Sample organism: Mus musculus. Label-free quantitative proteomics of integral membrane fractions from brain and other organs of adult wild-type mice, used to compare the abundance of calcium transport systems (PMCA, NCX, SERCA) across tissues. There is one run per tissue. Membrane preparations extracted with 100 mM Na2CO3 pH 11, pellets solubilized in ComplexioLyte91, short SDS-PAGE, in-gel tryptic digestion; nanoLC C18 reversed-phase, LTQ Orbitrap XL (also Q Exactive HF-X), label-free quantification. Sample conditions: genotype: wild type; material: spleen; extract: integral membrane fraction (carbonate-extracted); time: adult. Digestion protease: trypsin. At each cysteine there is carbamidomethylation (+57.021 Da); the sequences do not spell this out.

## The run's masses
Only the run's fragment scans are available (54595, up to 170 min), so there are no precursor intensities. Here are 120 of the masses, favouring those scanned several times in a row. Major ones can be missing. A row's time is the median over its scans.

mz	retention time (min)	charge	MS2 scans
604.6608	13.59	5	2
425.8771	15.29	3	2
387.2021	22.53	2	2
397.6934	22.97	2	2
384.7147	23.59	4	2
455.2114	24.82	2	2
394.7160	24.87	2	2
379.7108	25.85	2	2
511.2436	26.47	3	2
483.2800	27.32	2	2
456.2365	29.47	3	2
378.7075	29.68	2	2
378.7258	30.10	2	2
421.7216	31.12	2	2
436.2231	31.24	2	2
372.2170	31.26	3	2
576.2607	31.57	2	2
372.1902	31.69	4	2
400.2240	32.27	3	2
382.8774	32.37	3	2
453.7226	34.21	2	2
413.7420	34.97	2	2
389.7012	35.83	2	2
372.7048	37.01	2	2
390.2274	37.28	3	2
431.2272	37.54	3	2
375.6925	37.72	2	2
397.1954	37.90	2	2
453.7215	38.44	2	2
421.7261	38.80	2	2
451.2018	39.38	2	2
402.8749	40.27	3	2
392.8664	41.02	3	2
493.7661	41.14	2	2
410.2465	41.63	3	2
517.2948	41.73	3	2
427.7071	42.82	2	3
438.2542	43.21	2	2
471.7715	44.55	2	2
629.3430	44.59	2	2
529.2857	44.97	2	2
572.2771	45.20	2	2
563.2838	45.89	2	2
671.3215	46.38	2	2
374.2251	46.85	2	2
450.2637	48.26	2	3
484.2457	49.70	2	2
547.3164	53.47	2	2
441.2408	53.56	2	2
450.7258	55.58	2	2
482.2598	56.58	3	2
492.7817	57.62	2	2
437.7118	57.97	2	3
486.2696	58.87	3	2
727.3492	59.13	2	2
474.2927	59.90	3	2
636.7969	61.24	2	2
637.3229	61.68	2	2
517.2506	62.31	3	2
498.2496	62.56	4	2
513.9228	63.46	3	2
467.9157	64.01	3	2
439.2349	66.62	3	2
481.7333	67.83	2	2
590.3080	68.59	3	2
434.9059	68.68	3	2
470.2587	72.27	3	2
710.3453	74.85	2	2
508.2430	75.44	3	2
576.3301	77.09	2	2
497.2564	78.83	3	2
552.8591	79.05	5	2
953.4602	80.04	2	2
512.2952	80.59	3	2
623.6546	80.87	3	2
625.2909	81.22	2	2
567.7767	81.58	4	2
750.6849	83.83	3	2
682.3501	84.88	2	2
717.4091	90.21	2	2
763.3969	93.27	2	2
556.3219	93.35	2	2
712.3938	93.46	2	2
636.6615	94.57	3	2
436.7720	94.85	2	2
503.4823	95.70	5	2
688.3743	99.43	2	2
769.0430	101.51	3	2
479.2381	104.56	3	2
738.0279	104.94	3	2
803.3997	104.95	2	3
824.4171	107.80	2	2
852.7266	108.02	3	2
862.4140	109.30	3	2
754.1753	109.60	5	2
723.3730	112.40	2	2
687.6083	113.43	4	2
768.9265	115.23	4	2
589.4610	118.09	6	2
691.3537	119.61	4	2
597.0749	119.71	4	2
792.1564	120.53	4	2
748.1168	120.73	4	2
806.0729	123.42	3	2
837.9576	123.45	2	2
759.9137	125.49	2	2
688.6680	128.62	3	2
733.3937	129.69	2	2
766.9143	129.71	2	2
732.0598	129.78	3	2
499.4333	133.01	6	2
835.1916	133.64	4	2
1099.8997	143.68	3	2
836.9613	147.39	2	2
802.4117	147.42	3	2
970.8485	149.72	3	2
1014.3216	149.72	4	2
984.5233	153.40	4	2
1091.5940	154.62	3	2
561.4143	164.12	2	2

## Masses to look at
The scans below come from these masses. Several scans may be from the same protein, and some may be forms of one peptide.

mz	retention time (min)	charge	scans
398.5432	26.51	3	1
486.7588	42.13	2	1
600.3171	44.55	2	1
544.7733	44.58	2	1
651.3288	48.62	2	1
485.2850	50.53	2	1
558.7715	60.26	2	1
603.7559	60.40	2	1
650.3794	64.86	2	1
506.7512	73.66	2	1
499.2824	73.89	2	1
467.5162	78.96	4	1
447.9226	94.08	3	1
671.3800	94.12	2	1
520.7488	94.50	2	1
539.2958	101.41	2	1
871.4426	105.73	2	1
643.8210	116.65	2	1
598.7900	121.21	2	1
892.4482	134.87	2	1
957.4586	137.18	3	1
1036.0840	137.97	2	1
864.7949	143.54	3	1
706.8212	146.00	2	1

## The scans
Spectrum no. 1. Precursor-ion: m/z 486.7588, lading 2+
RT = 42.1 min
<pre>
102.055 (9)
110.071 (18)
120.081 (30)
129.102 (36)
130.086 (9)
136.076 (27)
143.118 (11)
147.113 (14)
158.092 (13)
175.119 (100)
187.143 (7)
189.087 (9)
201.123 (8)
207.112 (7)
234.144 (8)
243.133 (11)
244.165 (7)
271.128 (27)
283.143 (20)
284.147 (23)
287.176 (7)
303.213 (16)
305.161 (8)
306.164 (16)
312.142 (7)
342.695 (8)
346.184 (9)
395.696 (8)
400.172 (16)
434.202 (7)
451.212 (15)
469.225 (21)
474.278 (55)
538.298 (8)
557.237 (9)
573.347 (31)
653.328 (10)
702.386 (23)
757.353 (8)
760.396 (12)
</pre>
ID: (+27.99)-EIEVGGGRK (0.85)
Explained peaks:
ion	m/z
E immonium	102.055
y1-H2O	129.102
y1-NH3	130.086
y1	147.113
a2	243.133
b2	271.128
y6^2	287.176
y2	303.213
y7-H2O^2	342.695
b3	400.172
y5	474.278
y6	573.347
y7	702.386

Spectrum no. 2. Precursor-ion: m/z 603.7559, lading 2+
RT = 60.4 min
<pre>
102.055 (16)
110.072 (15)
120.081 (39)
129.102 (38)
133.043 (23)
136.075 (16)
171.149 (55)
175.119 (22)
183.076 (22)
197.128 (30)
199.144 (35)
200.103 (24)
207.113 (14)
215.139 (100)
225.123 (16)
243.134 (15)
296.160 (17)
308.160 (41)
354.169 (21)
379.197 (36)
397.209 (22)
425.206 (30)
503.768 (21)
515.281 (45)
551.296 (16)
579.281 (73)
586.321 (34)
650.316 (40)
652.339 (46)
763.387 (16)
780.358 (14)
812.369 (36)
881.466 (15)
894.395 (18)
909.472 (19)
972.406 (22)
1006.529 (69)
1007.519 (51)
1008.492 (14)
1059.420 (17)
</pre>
ID: FSCCGGISYR (0.99)
Explained peaks:
ion	m/z
F immonium	120.081
C(cam) immonium	133.043
Y immonium	136.075
y1	175.119
a2	207.113
y3	425.206
y6	652.339
y7	812.369
y8	972.406
y9	1059.420

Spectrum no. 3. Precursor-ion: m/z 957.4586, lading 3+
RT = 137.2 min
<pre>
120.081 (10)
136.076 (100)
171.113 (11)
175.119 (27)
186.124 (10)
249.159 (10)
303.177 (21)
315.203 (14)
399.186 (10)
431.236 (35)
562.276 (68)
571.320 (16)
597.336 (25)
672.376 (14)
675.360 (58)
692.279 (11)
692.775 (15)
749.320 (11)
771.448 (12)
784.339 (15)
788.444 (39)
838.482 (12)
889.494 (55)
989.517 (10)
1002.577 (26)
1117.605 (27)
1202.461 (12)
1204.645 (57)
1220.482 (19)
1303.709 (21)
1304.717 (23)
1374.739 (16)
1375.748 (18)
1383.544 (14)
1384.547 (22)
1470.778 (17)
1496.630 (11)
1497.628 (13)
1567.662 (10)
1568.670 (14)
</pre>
ID: GDSGLSHSDNSYYLAVSDLTLLMQQR (0.99)
Explained peaks:
ion	m/z
Y immonium	136.076
int. GL	171.113
y1	175.119
y2	303.177
y3	431.236
y4	562.276
y5	675.360
b13^2	692.279
b13^2 isotope	692.775
b15^2	784.339
y6	788.444
y7	889.494
y8	1002.577
y9	1117.605
b12-H2O	1202.461
y10	1204.645
b12	1220.482
y11	1303.709
y11 isotope	1304.717
y12	1374.739
y12 isotope	1375.748
b13	1383.544
b13 isotope	1384.547
b14	1496.630
b14 isotope	1497.628
b15	1567.662
b15 isotope	1568.670

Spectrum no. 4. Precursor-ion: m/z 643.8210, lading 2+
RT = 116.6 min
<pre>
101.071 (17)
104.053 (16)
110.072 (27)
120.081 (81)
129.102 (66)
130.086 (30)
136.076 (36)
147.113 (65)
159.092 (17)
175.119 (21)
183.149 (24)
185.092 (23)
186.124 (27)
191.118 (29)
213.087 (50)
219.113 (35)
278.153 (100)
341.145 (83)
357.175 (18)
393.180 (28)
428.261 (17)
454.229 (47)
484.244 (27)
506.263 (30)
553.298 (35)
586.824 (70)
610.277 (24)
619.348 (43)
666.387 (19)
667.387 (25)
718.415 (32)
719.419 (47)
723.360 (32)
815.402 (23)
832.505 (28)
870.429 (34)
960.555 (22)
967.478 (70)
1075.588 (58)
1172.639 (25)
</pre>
ID: FATPFLCQFR (0.99)
Explained peaks:
ion	m/z
Q immonium	101.071
F immonium	120.081
y1	175.119
a2	191.118
b2	219.113
y7^2	484.244
y4	610.277
y5	723.360
y6	870.429
y7	967.478
Looks chimeric with: IPDQLVILDMK (2+, m/z 642.86): y1 147.113, y2 278.153, y3 393.180, b4 454.229, y4 506.263, y5 619.348, y6 718.415

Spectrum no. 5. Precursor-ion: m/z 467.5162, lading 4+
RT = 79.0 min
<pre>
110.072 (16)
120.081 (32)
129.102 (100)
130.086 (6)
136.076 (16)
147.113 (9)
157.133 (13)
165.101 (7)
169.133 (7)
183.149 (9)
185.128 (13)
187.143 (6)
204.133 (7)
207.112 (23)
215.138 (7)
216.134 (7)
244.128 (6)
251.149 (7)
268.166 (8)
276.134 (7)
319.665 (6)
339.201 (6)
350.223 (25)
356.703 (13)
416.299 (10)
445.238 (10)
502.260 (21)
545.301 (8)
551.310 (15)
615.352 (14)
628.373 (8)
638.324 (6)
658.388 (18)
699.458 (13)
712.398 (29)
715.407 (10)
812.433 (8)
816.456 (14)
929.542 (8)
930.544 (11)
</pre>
ID: SKN(+0.98)GIHLYLKPLGPGSGK (0.85)
Explained peaks:
ion	m/z
H immonium	110.072
y1-H2O	129.102
y1-NH3	130.086
Y immonium	136.076
y1	147.113
y2	204.133
b2	216.134
int. PLG	268.166
b6^2	319.665
y8^2	356.703
y5	445.238
y6	502.260
y16^3	551.310
y7	615.352
b6	638.324
y8	712.398

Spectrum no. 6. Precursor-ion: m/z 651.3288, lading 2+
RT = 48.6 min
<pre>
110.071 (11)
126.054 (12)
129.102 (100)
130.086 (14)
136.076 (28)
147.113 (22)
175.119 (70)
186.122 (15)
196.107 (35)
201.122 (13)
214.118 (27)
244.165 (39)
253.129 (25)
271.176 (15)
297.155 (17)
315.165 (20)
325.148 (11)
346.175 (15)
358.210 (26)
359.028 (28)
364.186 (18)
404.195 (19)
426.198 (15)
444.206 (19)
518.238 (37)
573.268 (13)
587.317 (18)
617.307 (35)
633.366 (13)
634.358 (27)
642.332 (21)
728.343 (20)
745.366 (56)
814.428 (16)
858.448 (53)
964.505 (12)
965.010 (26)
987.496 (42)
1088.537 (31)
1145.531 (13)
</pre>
ID: (+27.99)-GKTEIQVNCPK (0.65) / GK(+27.99)TEIQVNCPK (0.25)
Explained peaks for the first candidate:
ion	m/z
y1-H2O	129.102
y1-NH3	130.086
y1	147.113
a2	186.122
b2-H2O	196.107
b2	214.118
y2	244.165
b3-H2O	297.155
b3	315.165
y3	404.195
b4-H2O	426.198
b4	444.206
y4	518.238
y5	617.307
y6-NH3	728.343
y6	745.366
y7	858.448
y8	987.496
y9	1088.537

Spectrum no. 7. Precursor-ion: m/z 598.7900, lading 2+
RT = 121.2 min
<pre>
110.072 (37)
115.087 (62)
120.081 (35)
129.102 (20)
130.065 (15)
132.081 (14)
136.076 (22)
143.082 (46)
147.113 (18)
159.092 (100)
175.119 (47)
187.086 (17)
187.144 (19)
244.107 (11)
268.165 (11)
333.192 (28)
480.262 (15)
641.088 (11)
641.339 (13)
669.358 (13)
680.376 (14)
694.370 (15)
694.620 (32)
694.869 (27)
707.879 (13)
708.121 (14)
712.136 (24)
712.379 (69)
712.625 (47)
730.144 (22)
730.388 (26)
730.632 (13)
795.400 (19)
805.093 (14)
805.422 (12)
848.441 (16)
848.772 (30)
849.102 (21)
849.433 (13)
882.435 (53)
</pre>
ID: AGWSDSLFWK (0.99)
Explained peaks:
ion	m/z
F immonium	120.081
y1-H2O	129.102
y1	147.113
W immonium	159.092
y2	333.192
y3	480.262
y5	680.376
y6	795.400
y7	882.435

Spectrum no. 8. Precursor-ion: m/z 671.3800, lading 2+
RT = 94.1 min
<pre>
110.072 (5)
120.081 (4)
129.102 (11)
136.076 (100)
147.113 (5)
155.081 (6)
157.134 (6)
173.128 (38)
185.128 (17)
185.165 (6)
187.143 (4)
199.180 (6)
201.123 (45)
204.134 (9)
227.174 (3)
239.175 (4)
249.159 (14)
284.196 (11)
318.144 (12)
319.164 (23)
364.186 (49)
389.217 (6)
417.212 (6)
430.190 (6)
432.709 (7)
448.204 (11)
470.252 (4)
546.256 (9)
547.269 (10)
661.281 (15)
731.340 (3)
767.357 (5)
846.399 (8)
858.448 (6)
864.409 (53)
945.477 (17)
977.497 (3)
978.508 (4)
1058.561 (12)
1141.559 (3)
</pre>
ID: LAVLSSSLTHWK (0.90)
Explained peaks:
ion	m/z
H immonium	110.072
y1-H2O	129.102
y1	147.113
a2	157.134
b2	185.128
b3	284.196
y3	470.252
y7	858.448
y8	945.477
y9	1058.561

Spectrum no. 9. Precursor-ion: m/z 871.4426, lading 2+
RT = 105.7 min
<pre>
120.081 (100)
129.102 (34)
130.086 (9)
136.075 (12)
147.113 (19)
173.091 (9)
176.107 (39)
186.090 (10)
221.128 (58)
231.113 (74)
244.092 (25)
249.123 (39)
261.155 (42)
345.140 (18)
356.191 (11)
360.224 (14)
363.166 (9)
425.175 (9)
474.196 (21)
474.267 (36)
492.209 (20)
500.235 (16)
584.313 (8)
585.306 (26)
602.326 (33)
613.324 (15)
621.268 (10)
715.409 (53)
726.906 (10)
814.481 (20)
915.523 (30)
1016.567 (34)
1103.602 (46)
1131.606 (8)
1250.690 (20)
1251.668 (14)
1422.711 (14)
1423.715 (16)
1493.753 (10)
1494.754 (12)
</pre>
ID: FTAGDFSTTVIQNVNK (0.99)
Explained peaks:
ion	m/z
F immonium	120.081
y1-H2O	129.102
y1-NH3	130.086
y1	147.113
int. TA	173.091
a2	221.128
b2-H2O	231.113
int. AGD	244.092
b2	249.123
y2	261.155
int. TAGD	345.140
int. IQN	356.191
y3	360.224
b5-H2O	474.196
y4	474.267
b5	492.209
y5-NH3	585.306
y5	602.326
b6-H2O	621.268
y6	715.409
y7	814.481
y8	915.523
y9	1016.567
y10	1103.602
y13	1422.711
y13 isotope	1423.715
y14	1493.753
y14 isotope	1494.754

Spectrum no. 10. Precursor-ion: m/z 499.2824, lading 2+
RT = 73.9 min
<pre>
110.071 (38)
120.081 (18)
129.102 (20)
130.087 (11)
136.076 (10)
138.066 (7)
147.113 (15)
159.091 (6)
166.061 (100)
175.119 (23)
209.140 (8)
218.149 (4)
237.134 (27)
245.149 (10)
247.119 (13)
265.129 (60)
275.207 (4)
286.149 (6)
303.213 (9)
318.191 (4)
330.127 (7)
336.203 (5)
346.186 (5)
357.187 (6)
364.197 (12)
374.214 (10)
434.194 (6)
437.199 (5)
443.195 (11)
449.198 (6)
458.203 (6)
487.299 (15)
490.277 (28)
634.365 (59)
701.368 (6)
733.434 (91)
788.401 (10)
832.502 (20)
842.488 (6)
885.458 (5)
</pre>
ID: (+27.99)-HVVFIAQR (0.90)
Explained peaks:
ion	m/z
H immonium	110.071
F immonium	120.081
a1	138.066
b1	166.061
y1	175.119
a2	237.134
b2-H2O	247.119
b2	265.129
y2-NH3	286.149
a3	336.203
b3-H2O	346.186
y3-NH3	357.187
b3	364.197
y3	374.214
y4	487.299
precursor-H2O^2	490.277
y5	634.365
y6	733.434
y7	832.502

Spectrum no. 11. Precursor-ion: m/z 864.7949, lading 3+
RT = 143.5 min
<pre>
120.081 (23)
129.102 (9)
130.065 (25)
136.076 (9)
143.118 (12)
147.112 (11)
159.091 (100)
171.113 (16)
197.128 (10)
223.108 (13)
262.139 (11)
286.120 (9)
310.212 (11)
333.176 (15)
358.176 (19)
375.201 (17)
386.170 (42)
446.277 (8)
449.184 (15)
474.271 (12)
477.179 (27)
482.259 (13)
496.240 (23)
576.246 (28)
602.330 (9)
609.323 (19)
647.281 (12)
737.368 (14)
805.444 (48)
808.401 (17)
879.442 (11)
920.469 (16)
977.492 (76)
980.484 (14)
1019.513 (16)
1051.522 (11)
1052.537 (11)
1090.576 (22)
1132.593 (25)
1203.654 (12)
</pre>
ID: AVFGVQSTTAGLWALLGDPVLYADK (0.99)
Explained peaks:
ion	m/z
F immonium	120.081
y1-H2O	129.102
Y immonium	136.076
a2	143.118
y1	147.112
W immonium	159.091
b2	171.113
int. PV	197.128
y2	262.139
int. PVL	310.212
y3	333.176
b4	375.201
a5	446.277
b5	474.271
y4	496.240
b6	602.330
y5	609.323
y7	805.444
y8	920.469
y9	977.492
b11	1019.513
y10	1090.576
b12	1132.593
y11	1203.654

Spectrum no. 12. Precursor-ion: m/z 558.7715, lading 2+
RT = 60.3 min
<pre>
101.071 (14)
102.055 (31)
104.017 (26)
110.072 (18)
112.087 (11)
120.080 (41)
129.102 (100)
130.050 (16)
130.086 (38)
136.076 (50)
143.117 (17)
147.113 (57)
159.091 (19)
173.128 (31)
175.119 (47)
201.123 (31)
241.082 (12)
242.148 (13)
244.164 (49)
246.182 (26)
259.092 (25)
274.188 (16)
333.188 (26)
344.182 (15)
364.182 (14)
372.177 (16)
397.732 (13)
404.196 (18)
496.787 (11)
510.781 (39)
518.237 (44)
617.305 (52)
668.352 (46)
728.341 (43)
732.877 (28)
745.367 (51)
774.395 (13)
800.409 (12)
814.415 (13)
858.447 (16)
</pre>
ID: (+27.99)-TEIQVNCPK (0.85)
Explained peaks:
ion	m/z
Q immonium	101.071
a1	102.055
y1-H2O	129.102
b1	130.050
y1-NH3	130.086
y1	147.113
b2-H2O	241.082
int. IQ	242.148
y2	244.164
b2	259.092
a3	344.182
b3	372.177
y3	404.196
y4	518.237
y5	617.305
y6-NH3	728.341
y6	745.367
y7	858.447

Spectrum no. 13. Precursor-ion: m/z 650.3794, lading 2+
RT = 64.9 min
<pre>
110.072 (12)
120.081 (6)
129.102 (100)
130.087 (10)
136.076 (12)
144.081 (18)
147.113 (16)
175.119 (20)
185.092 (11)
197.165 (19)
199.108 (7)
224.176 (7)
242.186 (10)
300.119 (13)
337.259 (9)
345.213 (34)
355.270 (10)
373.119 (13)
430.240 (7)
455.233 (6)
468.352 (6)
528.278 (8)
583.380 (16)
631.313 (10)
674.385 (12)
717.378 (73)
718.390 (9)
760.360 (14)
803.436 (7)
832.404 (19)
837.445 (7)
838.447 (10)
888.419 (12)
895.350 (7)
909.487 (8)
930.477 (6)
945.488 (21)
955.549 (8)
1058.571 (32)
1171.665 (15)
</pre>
ID: KLLLDPSSTPTK (0.99)
Explained peaks:
ion	m/z
y1-H2O	129.102
y1-NH3	130.087
y1	147.113
int. PS	185.092
int. TP	199.108
b2-H2O	224.176
b2	242.186
int. DPS	300.119
b3-H2O	337.259
y3	345.213
b3	355.270
b4	468.352
b5	583.380
y7	717.378
y8	832.404
y9	945.488
b9	955.549
y10	1058.571
y11	1171.665

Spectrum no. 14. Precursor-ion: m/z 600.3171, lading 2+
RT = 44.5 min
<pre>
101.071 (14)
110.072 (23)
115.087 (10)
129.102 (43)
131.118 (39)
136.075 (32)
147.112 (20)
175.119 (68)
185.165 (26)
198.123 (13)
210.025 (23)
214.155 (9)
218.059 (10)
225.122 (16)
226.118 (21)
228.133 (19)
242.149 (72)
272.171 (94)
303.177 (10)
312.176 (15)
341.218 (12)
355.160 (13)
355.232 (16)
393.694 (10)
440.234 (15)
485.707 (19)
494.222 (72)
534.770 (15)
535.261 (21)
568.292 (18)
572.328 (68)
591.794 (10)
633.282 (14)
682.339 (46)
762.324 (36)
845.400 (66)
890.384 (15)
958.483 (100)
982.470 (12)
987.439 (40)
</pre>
ID: LQLYNQQHR (0.99)
Explained peaks:
ion	m/z
Q immonium	101.071
H immonium	110.072
Y immonium	136.075
y1	175.119
a2	214.155
b2-NH3	225.122
b2	242.149
y2	312.176
b3	355.232
y3	440.234
y8-NH3^2	535.261
y4	568.292
precursor-NH3^2	591.794
y5	682.339
y6	845.400
y7	958.483

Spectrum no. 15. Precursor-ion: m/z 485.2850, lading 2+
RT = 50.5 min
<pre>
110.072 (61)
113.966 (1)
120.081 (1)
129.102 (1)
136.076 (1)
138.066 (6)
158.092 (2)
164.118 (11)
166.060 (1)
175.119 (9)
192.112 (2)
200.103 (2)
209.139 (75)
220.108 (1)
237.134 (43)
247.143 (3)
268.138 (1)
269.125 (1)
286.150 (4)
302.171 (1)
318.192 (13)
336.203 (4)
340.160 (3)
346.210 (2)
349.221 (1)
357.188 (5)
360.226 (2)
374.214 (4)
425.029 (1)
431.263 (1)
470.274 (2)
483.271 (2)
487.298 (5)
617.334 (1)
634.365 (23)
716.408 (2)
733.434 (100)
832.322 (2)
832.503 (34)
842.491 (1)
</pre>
Relative to scan 10, this peptide measures about 27.99 Da lighter. Shared peaks include scan 10's y1, y3, y4, y5, y6 and y7. Moved by the same mass: that scan's b2 to 237.134, b3 to 336.203.
ID: HVVFIAQR (0.99)
Explained peaks:
ion	m/z
H immonium	110.072
F immonium	120.081
y1-NH3	158.092
y1	175.119
int. AQ	200.103
a2	209.139
b2	237.134
int. VF	247.143
y2-NH3	286.150
b3-H2O	318.192
b3	336.203
int. VVF	346.210
y3-NH3	357.188
int. VFI	360.226
y3	374.214
int. VFIA	431.263
y4-NH3	470.274
b4	483.271
y4	487.298
y5-NH3	617.334
y5	634.365
y6-NH3	716.408
y6	733.434
y7	832.503

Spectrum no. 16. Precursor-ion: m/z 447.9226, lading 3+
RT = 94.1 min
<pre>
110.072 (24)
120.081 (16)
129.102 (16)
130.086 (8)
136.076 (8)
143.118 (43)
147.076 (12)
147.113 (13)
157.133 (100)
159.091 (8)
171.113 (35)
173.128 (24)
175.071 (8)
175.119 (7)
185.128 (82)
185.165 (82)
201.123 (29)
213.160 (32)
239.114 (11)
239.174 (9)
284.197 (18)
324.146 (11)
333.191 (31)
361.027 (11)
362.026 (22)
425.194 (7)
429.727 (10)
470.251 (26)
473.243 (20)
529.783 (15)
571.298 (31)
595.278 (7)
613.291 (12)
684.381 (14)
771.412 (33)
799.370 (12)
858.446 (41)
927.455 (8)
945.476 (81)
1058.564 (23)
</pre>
Same neutral mass as scan 8, at another charge and at about the same time. Recurring here: that scan's b2, b3, y1, y3, y7, y8 and y9.
ID: LAVLSSSLTHWK (0.99)
Explained peaks:
ion	m/z
H immonium	110.072
y1-H2O	129.102
y1-NH3	130.086
int. AV-CO	143.118
int. SS-CO	147.076
y1	147.113
a2	157.133
W immonium	159.091
int. AV	171.113
int. LS-CO	173.128
int. SS	175.071
b2	185.128
int. VL-CO	185.165
int. LS	201.123
int. VL	213.160
int. TH	239.114
b3	284.197
int. HW	324.146
y2	333.191
int. THW	425.194
y7^2	429.727
y3	470.251
y8^2	473.243
y9^2	529.783
y4	571.298
y5	684.381
y6	771.412
y7	858.446
y8	945.476
y9	1058.564

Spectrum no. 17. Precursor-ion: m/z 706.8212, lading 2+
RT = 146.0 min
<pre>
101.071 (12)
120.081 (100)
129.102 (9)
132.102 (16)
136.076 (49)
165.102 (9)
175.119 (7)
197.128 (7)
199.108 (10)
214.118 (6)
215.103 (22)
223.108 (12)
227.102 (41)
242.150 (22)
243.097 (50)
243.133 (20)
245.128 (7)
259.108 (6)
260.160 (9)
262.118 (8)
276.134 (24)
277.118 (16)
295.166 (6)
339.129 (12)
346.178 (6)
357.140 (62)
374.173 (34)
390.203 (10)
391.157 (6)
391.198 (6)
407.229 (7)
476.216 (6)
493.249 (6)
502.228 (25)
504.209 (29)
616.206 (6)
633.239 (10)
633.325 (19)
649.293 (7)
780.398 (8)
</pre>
ID: (+27.99)-DVNFEFPEFQL (0.85)
Explained peaks:
ion	m/z
Q immonium	101.071
F immonium	120.081
y1	132.102
int. PE-CO	199.108
int. VN	214.118
a2	215.103
int. PE	227.102
y2-H2O	242.150
b2	243.097
y2-NH3	243.133
int. FP	245.128
int. FE-H2O	259.108
y2	260.160
int. NF	262.118
int. FQ	276.134
int. FE	277.118
b3-H2O	339.129
b3	357.140
int. EFP	374.173
y3-NH3	390.203
y3	407.229
a4	476.216
int. PEFQ	502.228
b4	504.209
y5	633.325
y6	780.398

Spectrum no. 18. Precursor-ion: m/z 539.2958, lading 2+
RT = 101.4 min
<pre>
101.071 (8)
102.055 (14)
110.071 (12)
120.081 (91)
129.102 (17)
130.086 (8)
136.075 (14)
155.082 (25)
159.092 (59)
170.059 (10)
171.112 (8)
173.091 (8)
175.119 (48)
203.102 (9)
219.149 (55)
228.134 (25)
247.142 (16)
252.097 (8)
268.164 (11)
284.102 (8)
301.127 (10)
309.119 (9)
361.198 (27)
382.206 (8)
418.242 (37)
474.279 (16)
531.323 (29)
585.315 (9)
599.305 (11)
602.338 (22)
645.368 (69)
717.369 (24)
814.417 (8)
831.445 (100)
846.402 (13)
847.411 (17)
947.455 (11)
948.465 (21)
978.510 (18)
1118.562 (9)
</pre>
ID: VFWNLAATR (0.99)
Explained peaks:
ion	m/z
F immonium	120.081
int. AT-H2O	155.082
W immonium	159.092
int. AT	173.091
y1	175.119
a2	219.149
b2	247.142
int. WN	301.127
y4	418.242
y5	531.323
y6	645.368
y7-NH3	814.417
y7	831.445
y8	978.510
Looks chimeric with: AGVATPGLTEDQLWR (3+, m/z 538.61): b3 228.134, y2 361.198, y3 474.279, y4 602.338, y5 717.369, y6 846.402, y7 947.455

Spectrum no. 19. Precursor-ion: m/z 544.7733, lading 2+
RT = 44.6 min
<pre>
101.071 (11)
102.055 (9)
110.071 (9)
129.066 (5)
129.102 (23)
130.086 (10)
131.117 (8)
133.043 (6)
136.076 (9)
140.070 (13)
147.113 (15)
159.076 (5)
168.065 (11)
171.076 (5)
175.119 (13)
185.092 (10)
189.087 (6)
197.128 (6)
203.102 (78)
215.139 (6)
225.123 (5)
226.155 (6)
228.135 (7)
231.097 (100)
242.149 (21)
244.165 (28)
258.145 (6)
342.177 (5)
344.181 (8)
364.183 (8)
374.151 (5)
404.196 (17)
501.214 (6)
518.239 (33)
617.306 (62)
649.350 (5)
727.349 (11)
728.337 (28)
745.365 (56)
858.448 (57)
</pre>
Against scan 12, this peptide measures about 28.00 Da lighter. The peaks in common include that scan's y1, y2, y3, y4, y5, y6 and y7. Shifted by that mass: scan 12's b2 to 231.097, b3 to 344.181.
ID: TEIQVNCPK (0.99)
Explained peaks:
ion	m/z
Q immonium	101.071
E immonium	102.055
y1-H2O	129.102
y1-NH3	130.086
C(cam) immonium	133.043
y1	147.113
a2	203.102
y2-H2O	226.155
int. QV	228.135
b2	231.097
int. IQ	242.149
y2	244.165
int. QVN	342.177
b3	344.181
int. VNC	374.151
y3	404.196
y4-NH3	501.214
y4	518.239
y5	617.306
y6-NH3	728.337
y6	745.365
y7	858.448

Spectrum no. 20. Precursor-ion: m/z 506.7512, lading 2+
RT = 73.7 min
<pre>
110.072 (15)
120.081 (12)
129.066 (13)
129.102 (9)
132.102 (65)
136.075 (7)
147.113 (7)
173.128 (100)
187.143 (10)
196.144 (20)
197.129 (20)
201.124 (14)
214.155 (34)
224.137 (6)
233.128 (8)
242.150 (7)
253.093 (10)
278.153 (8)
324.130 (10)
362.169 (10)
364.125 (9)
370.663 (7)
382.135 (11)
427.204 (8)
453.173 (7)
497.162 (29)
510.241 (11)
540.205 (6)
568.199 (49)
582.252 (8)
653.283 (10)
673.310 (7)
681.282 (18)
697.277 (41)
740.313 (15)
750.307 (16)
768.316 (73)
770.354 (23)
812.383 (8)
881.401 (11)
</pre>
ID: SIDEHDAII (0.99)
Explained peaks:
ion	m/z
H immonium	110.072
y1	132.102
a2	173.128
b2	201.124
int. HD	253.093
int. HDA	324.130
int. DEH-H2O	364.125
int. DEH	382.135
int. EHDA	453.173
int. DEHD	497.162
b5	582.252
b6	697.277
b7-H2O	750.307
b7	768.316
y7	812.383
b8	881.401

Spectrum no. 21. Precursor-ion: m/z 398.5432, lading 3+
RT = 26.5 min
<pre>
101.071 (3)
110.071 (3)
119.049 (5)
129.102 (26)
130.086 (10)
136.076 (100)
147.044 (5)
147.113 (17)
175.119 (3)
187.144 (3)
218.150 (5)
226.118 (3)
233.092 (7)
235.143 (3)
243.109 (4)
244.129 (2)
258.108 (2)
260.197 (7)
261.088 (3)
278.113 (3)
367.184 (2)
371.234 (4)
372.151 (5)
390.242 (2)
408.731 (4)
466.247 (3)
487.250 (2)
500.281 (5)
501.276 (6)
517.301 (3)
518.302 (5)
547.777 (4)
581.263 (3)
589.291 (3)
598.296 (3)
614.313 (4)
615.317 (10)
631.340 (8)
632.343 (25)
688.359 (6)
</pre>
ID: VYDKVQNEAK (0.99)
Explained peaks:
ion	m/z
Q immonium	101.071
y1-H2O	129.102
y1-NH3	130.086
Y immonium	136.076
y1	147.113
y2	218.150
a2	235.143
int. QN	243.109
int. DK	244.129
int. QNE	372.151
y7^2	408.731
y8^2	466.247
y9^2	547.777
y5	589.291
y6	688.359

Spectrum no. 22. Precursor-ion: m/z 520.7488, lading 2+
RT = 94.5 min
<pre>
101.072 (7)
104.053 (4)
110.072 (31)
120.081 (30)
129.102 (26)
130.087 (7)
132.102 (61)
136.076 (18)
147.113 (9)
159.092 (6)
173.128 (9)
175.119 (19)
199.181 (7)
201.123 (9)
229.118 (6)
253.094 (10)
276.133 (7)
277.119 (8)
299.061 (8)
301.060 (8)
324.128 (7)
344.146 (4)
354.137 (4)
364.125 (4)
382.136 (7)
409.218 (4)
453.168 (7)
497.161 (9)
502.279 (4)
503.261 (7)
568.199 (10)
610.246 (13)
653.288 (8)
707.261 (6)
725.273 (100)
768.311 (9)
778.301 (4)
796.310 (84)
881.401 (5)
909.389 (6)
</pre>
Compared with scan 20, the neutral mass is about 28.00 Da heavier. The peaks in common include that scan's y1. Moved by the same mass: scan 20's b2 to 229.118, b5 to 610.246, b6 to 725.273, b7 to 796.310, b8 to 909.389.
ID: (+27.99)-SIDEHDAII (0.85)
Explained peaks:
ion	m/z
H immonium	110.072
y1	132.102
a2	201.123
b2	229.118
int. HD	253.094
int. HDA	324.128
b3	344.146
b6-H2O^2	354.137
int. DEH-H2O	364.125
int. DEH	382.136
int. DEHD	497.161
b5	610.246
b6-H2O	707.261
b6	725.273
a7	768.311
b7-H2O	778.301
b7	796.310
a8	881.401
b8	909.389

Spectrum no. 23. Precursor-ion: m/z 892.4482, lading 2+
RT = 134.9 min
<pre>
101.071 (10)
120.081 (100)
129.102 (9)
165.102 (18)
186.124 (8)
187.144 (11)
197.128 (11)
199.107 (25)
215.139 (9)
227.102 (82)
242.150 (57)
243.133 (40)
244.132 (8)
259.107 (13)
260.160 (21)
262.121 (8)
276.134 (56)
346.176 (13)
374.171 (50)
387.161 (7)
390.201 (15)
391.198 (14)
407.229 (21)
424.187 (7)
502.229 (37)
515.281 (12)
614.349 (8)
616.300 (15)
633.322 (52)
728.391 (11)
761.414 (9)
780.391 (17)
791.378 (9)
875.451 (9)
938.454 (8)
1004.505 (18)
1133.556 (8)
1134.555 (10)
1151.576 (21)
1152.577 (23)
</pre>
Against scan 17, the neutral mass is about 371.25 Da heavier. The peaks in common include scan 17's y2, y3, y5 and y6. Shifted by that mass: scan 17's b2 to 614.349 (b6 here), b3 to 728.391 (b7 here), b4 to 875.451 (b8 here).
ID: LTGKDVNFEFPEFQL (0.99)
Explained peaks:
ion	m/z
Q immonium	101.071
F immonium	120.081
int. GK	186.124
a2	187.144
b2-H2O	197.128
int. PE-CO	199.107
b2	215.139
int. PE	227.102
y2-H2O	242.150
y2-NH3	243.133
y2	260.160
int. FQ	276.134
int. EFP	374.171
y3-NH3	390.201
y3	407.229
int. FEF	424.187
int. PEFQ	502.229
b5	515.281
b6	614.349
y5-NH3	616.300
y5	633.322
b7	728.391
y6	780.391
b8	875.451
b9	1004.505
b10-H2O	1133.556
b10-H2O isotope	1134.555
b10	1151.576
b10 isotope	1152.577

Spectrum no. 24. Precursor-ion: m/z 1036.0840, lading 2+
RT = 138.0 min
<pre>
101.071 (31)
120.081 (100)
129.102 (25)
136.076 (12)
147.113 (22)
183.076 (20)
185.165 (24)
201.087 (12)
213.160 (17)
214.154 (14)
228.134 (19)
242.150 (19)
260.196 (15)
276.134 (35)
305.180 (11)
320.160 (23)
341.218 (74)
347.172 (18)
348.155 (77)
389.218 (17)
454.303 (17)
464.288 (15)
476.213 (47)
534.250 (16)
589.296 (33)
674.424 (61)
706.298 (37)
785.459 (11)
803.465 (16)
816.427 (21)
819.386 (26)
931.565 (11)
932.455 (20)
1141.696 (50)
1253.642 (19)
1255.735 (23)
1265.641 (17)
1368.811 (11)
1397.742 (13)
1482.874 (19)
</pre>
ID: (+42.01)-SAFQINLNPLKEPLGFIK (0.99)
Explained peaks:
ion	m/z
Q immonium	101.071
F immonium	120.081
y1-H2O	129.102
y1	147.113
b2-H2O	183.076
b2	201.087
int. QI-CO	214.154
int. IN	228.134
int. QI	242.150
y2	260.196
int. FQ	276.134
a3	320.160
int. AFQ	347.172
b3	348.155
int. FQI	389.218
y4	464.288
b4	476.213
b5	589.296
y6	674.424
y7-H2O	785.459
y7	803.465
b7	816.427
y8	931.565
y10	1141.696
y11	1255.735
y12	1368.811
b12	1397.742
y13	1482.874
Looks chimeric with: LVQLFPSDTTLKNDLGVGYLLLGDNDSAK (3+, m/z 1036.22): b2 213.160, y3 305.180, b3 341.218, b4 454.303, y5 534.250, y7 706.298, y8 819.386, y12 1265.641

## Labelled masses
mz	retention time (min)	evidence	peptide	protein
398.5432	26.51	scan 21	VYDKVQNEAK	Acsl5
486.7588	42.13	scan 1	(+27.99)-EIEVGGGRK	Rps7
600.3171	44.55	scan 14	LQLYNQQHR	Tspan33
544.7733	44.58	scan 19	TEIQVNCPK	Sypl1
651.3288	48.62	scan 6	(+27.99)-GKTEIQVNCPK (site uncertain)	Sypl1
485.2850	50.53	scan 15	HVVFIAQR	Rps7
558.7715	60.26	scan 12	(+27.99)-TEIQVNCPK	Sypl1
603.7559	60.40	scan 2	FSCCGGISYR	Tspan33
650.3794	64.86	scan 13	KLLLDPSSTPTK	Lamtor1
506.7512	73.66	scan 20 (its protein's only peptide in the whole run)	SIDEHDAII	Tmem123 (rests on one peptide)
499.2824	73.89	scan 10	(+27.99)-HVVFIAQR	Rps7
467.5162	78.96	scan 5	SKN(+0.98)GIHLYLKPLGPGSGK	Cyp4b1
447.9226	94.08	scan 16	LAVLSSSLTHWK	Lamtor1
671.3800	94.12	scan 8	LAVLSSSLTHWK	Lamtor1
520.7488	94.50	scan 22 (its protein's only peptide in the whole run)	(+27.99)-SIDEHDAII	Tmem123 (rests on one peptide)
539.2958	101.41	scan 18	VFWNLAATR	Cln8
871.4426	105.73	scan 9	FTAGDFSTTVIQNVNK	Atp6v1d
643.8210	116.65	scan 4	FATPFLCQFR	Ldah
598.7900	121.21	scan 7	AGWSDSLFWK	Cln8
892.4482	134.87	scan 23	LTGKDVNFEFPEFQL	Rps7
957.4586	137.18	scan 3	GDSGLSHSDNSYYLAVSDLTLLMQQR	Cyp4b1
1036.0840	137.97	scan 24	(+42.01)-SAFQINLNPLKEPLGFIK	Sypl1
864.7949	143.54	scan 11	AVFGVQSTTAGLWALLGDPVLYADK	Cln8
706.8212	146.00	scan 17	(+27.99)-DVNFEFPEFQL	Rps7

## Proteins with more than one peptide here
- Scans 1, 10, 15, 17 and 23: 4 peptides of Small ribosomal subunit protein eS7 (Rps7, P62082). These scans cover residues 50-58, 91-98 and 180-194 of its 194 residues.
- Scans 2 and 14: 2 peptides of Tetraspanin-33 (Tspan33, Q8R3S2). These scans cover residues 154-163 and 270-278 of its 283 residues.
- Scans 3 and 5: 2 peptides of Cytochrome P450 4B1 (Cyp4b1, Q64462). These scans cover residues 200-225 and 494-511 of its 511 residues.
- Scans 6, 12, 19 and 24: 3 peptides of Synaptophysin-like protein 1 (Sypl1, O09117). These scans cover residues 20-37 and 56-66 of its 261 residues.
- Scans 7, 11 and 18: 3 peptides of Protein CLN8 (Cln8, Q9QUK3). These scans cover residues 62-95 and 182-191 of its 288 residues.
- Scans 8, 13 and 16: 2 peptides of Ragulator complex protein LAMTOR1 (Lamtor1, Q9CQ22). These scans cover residues 20-31 and 92-103 of its 161 residues.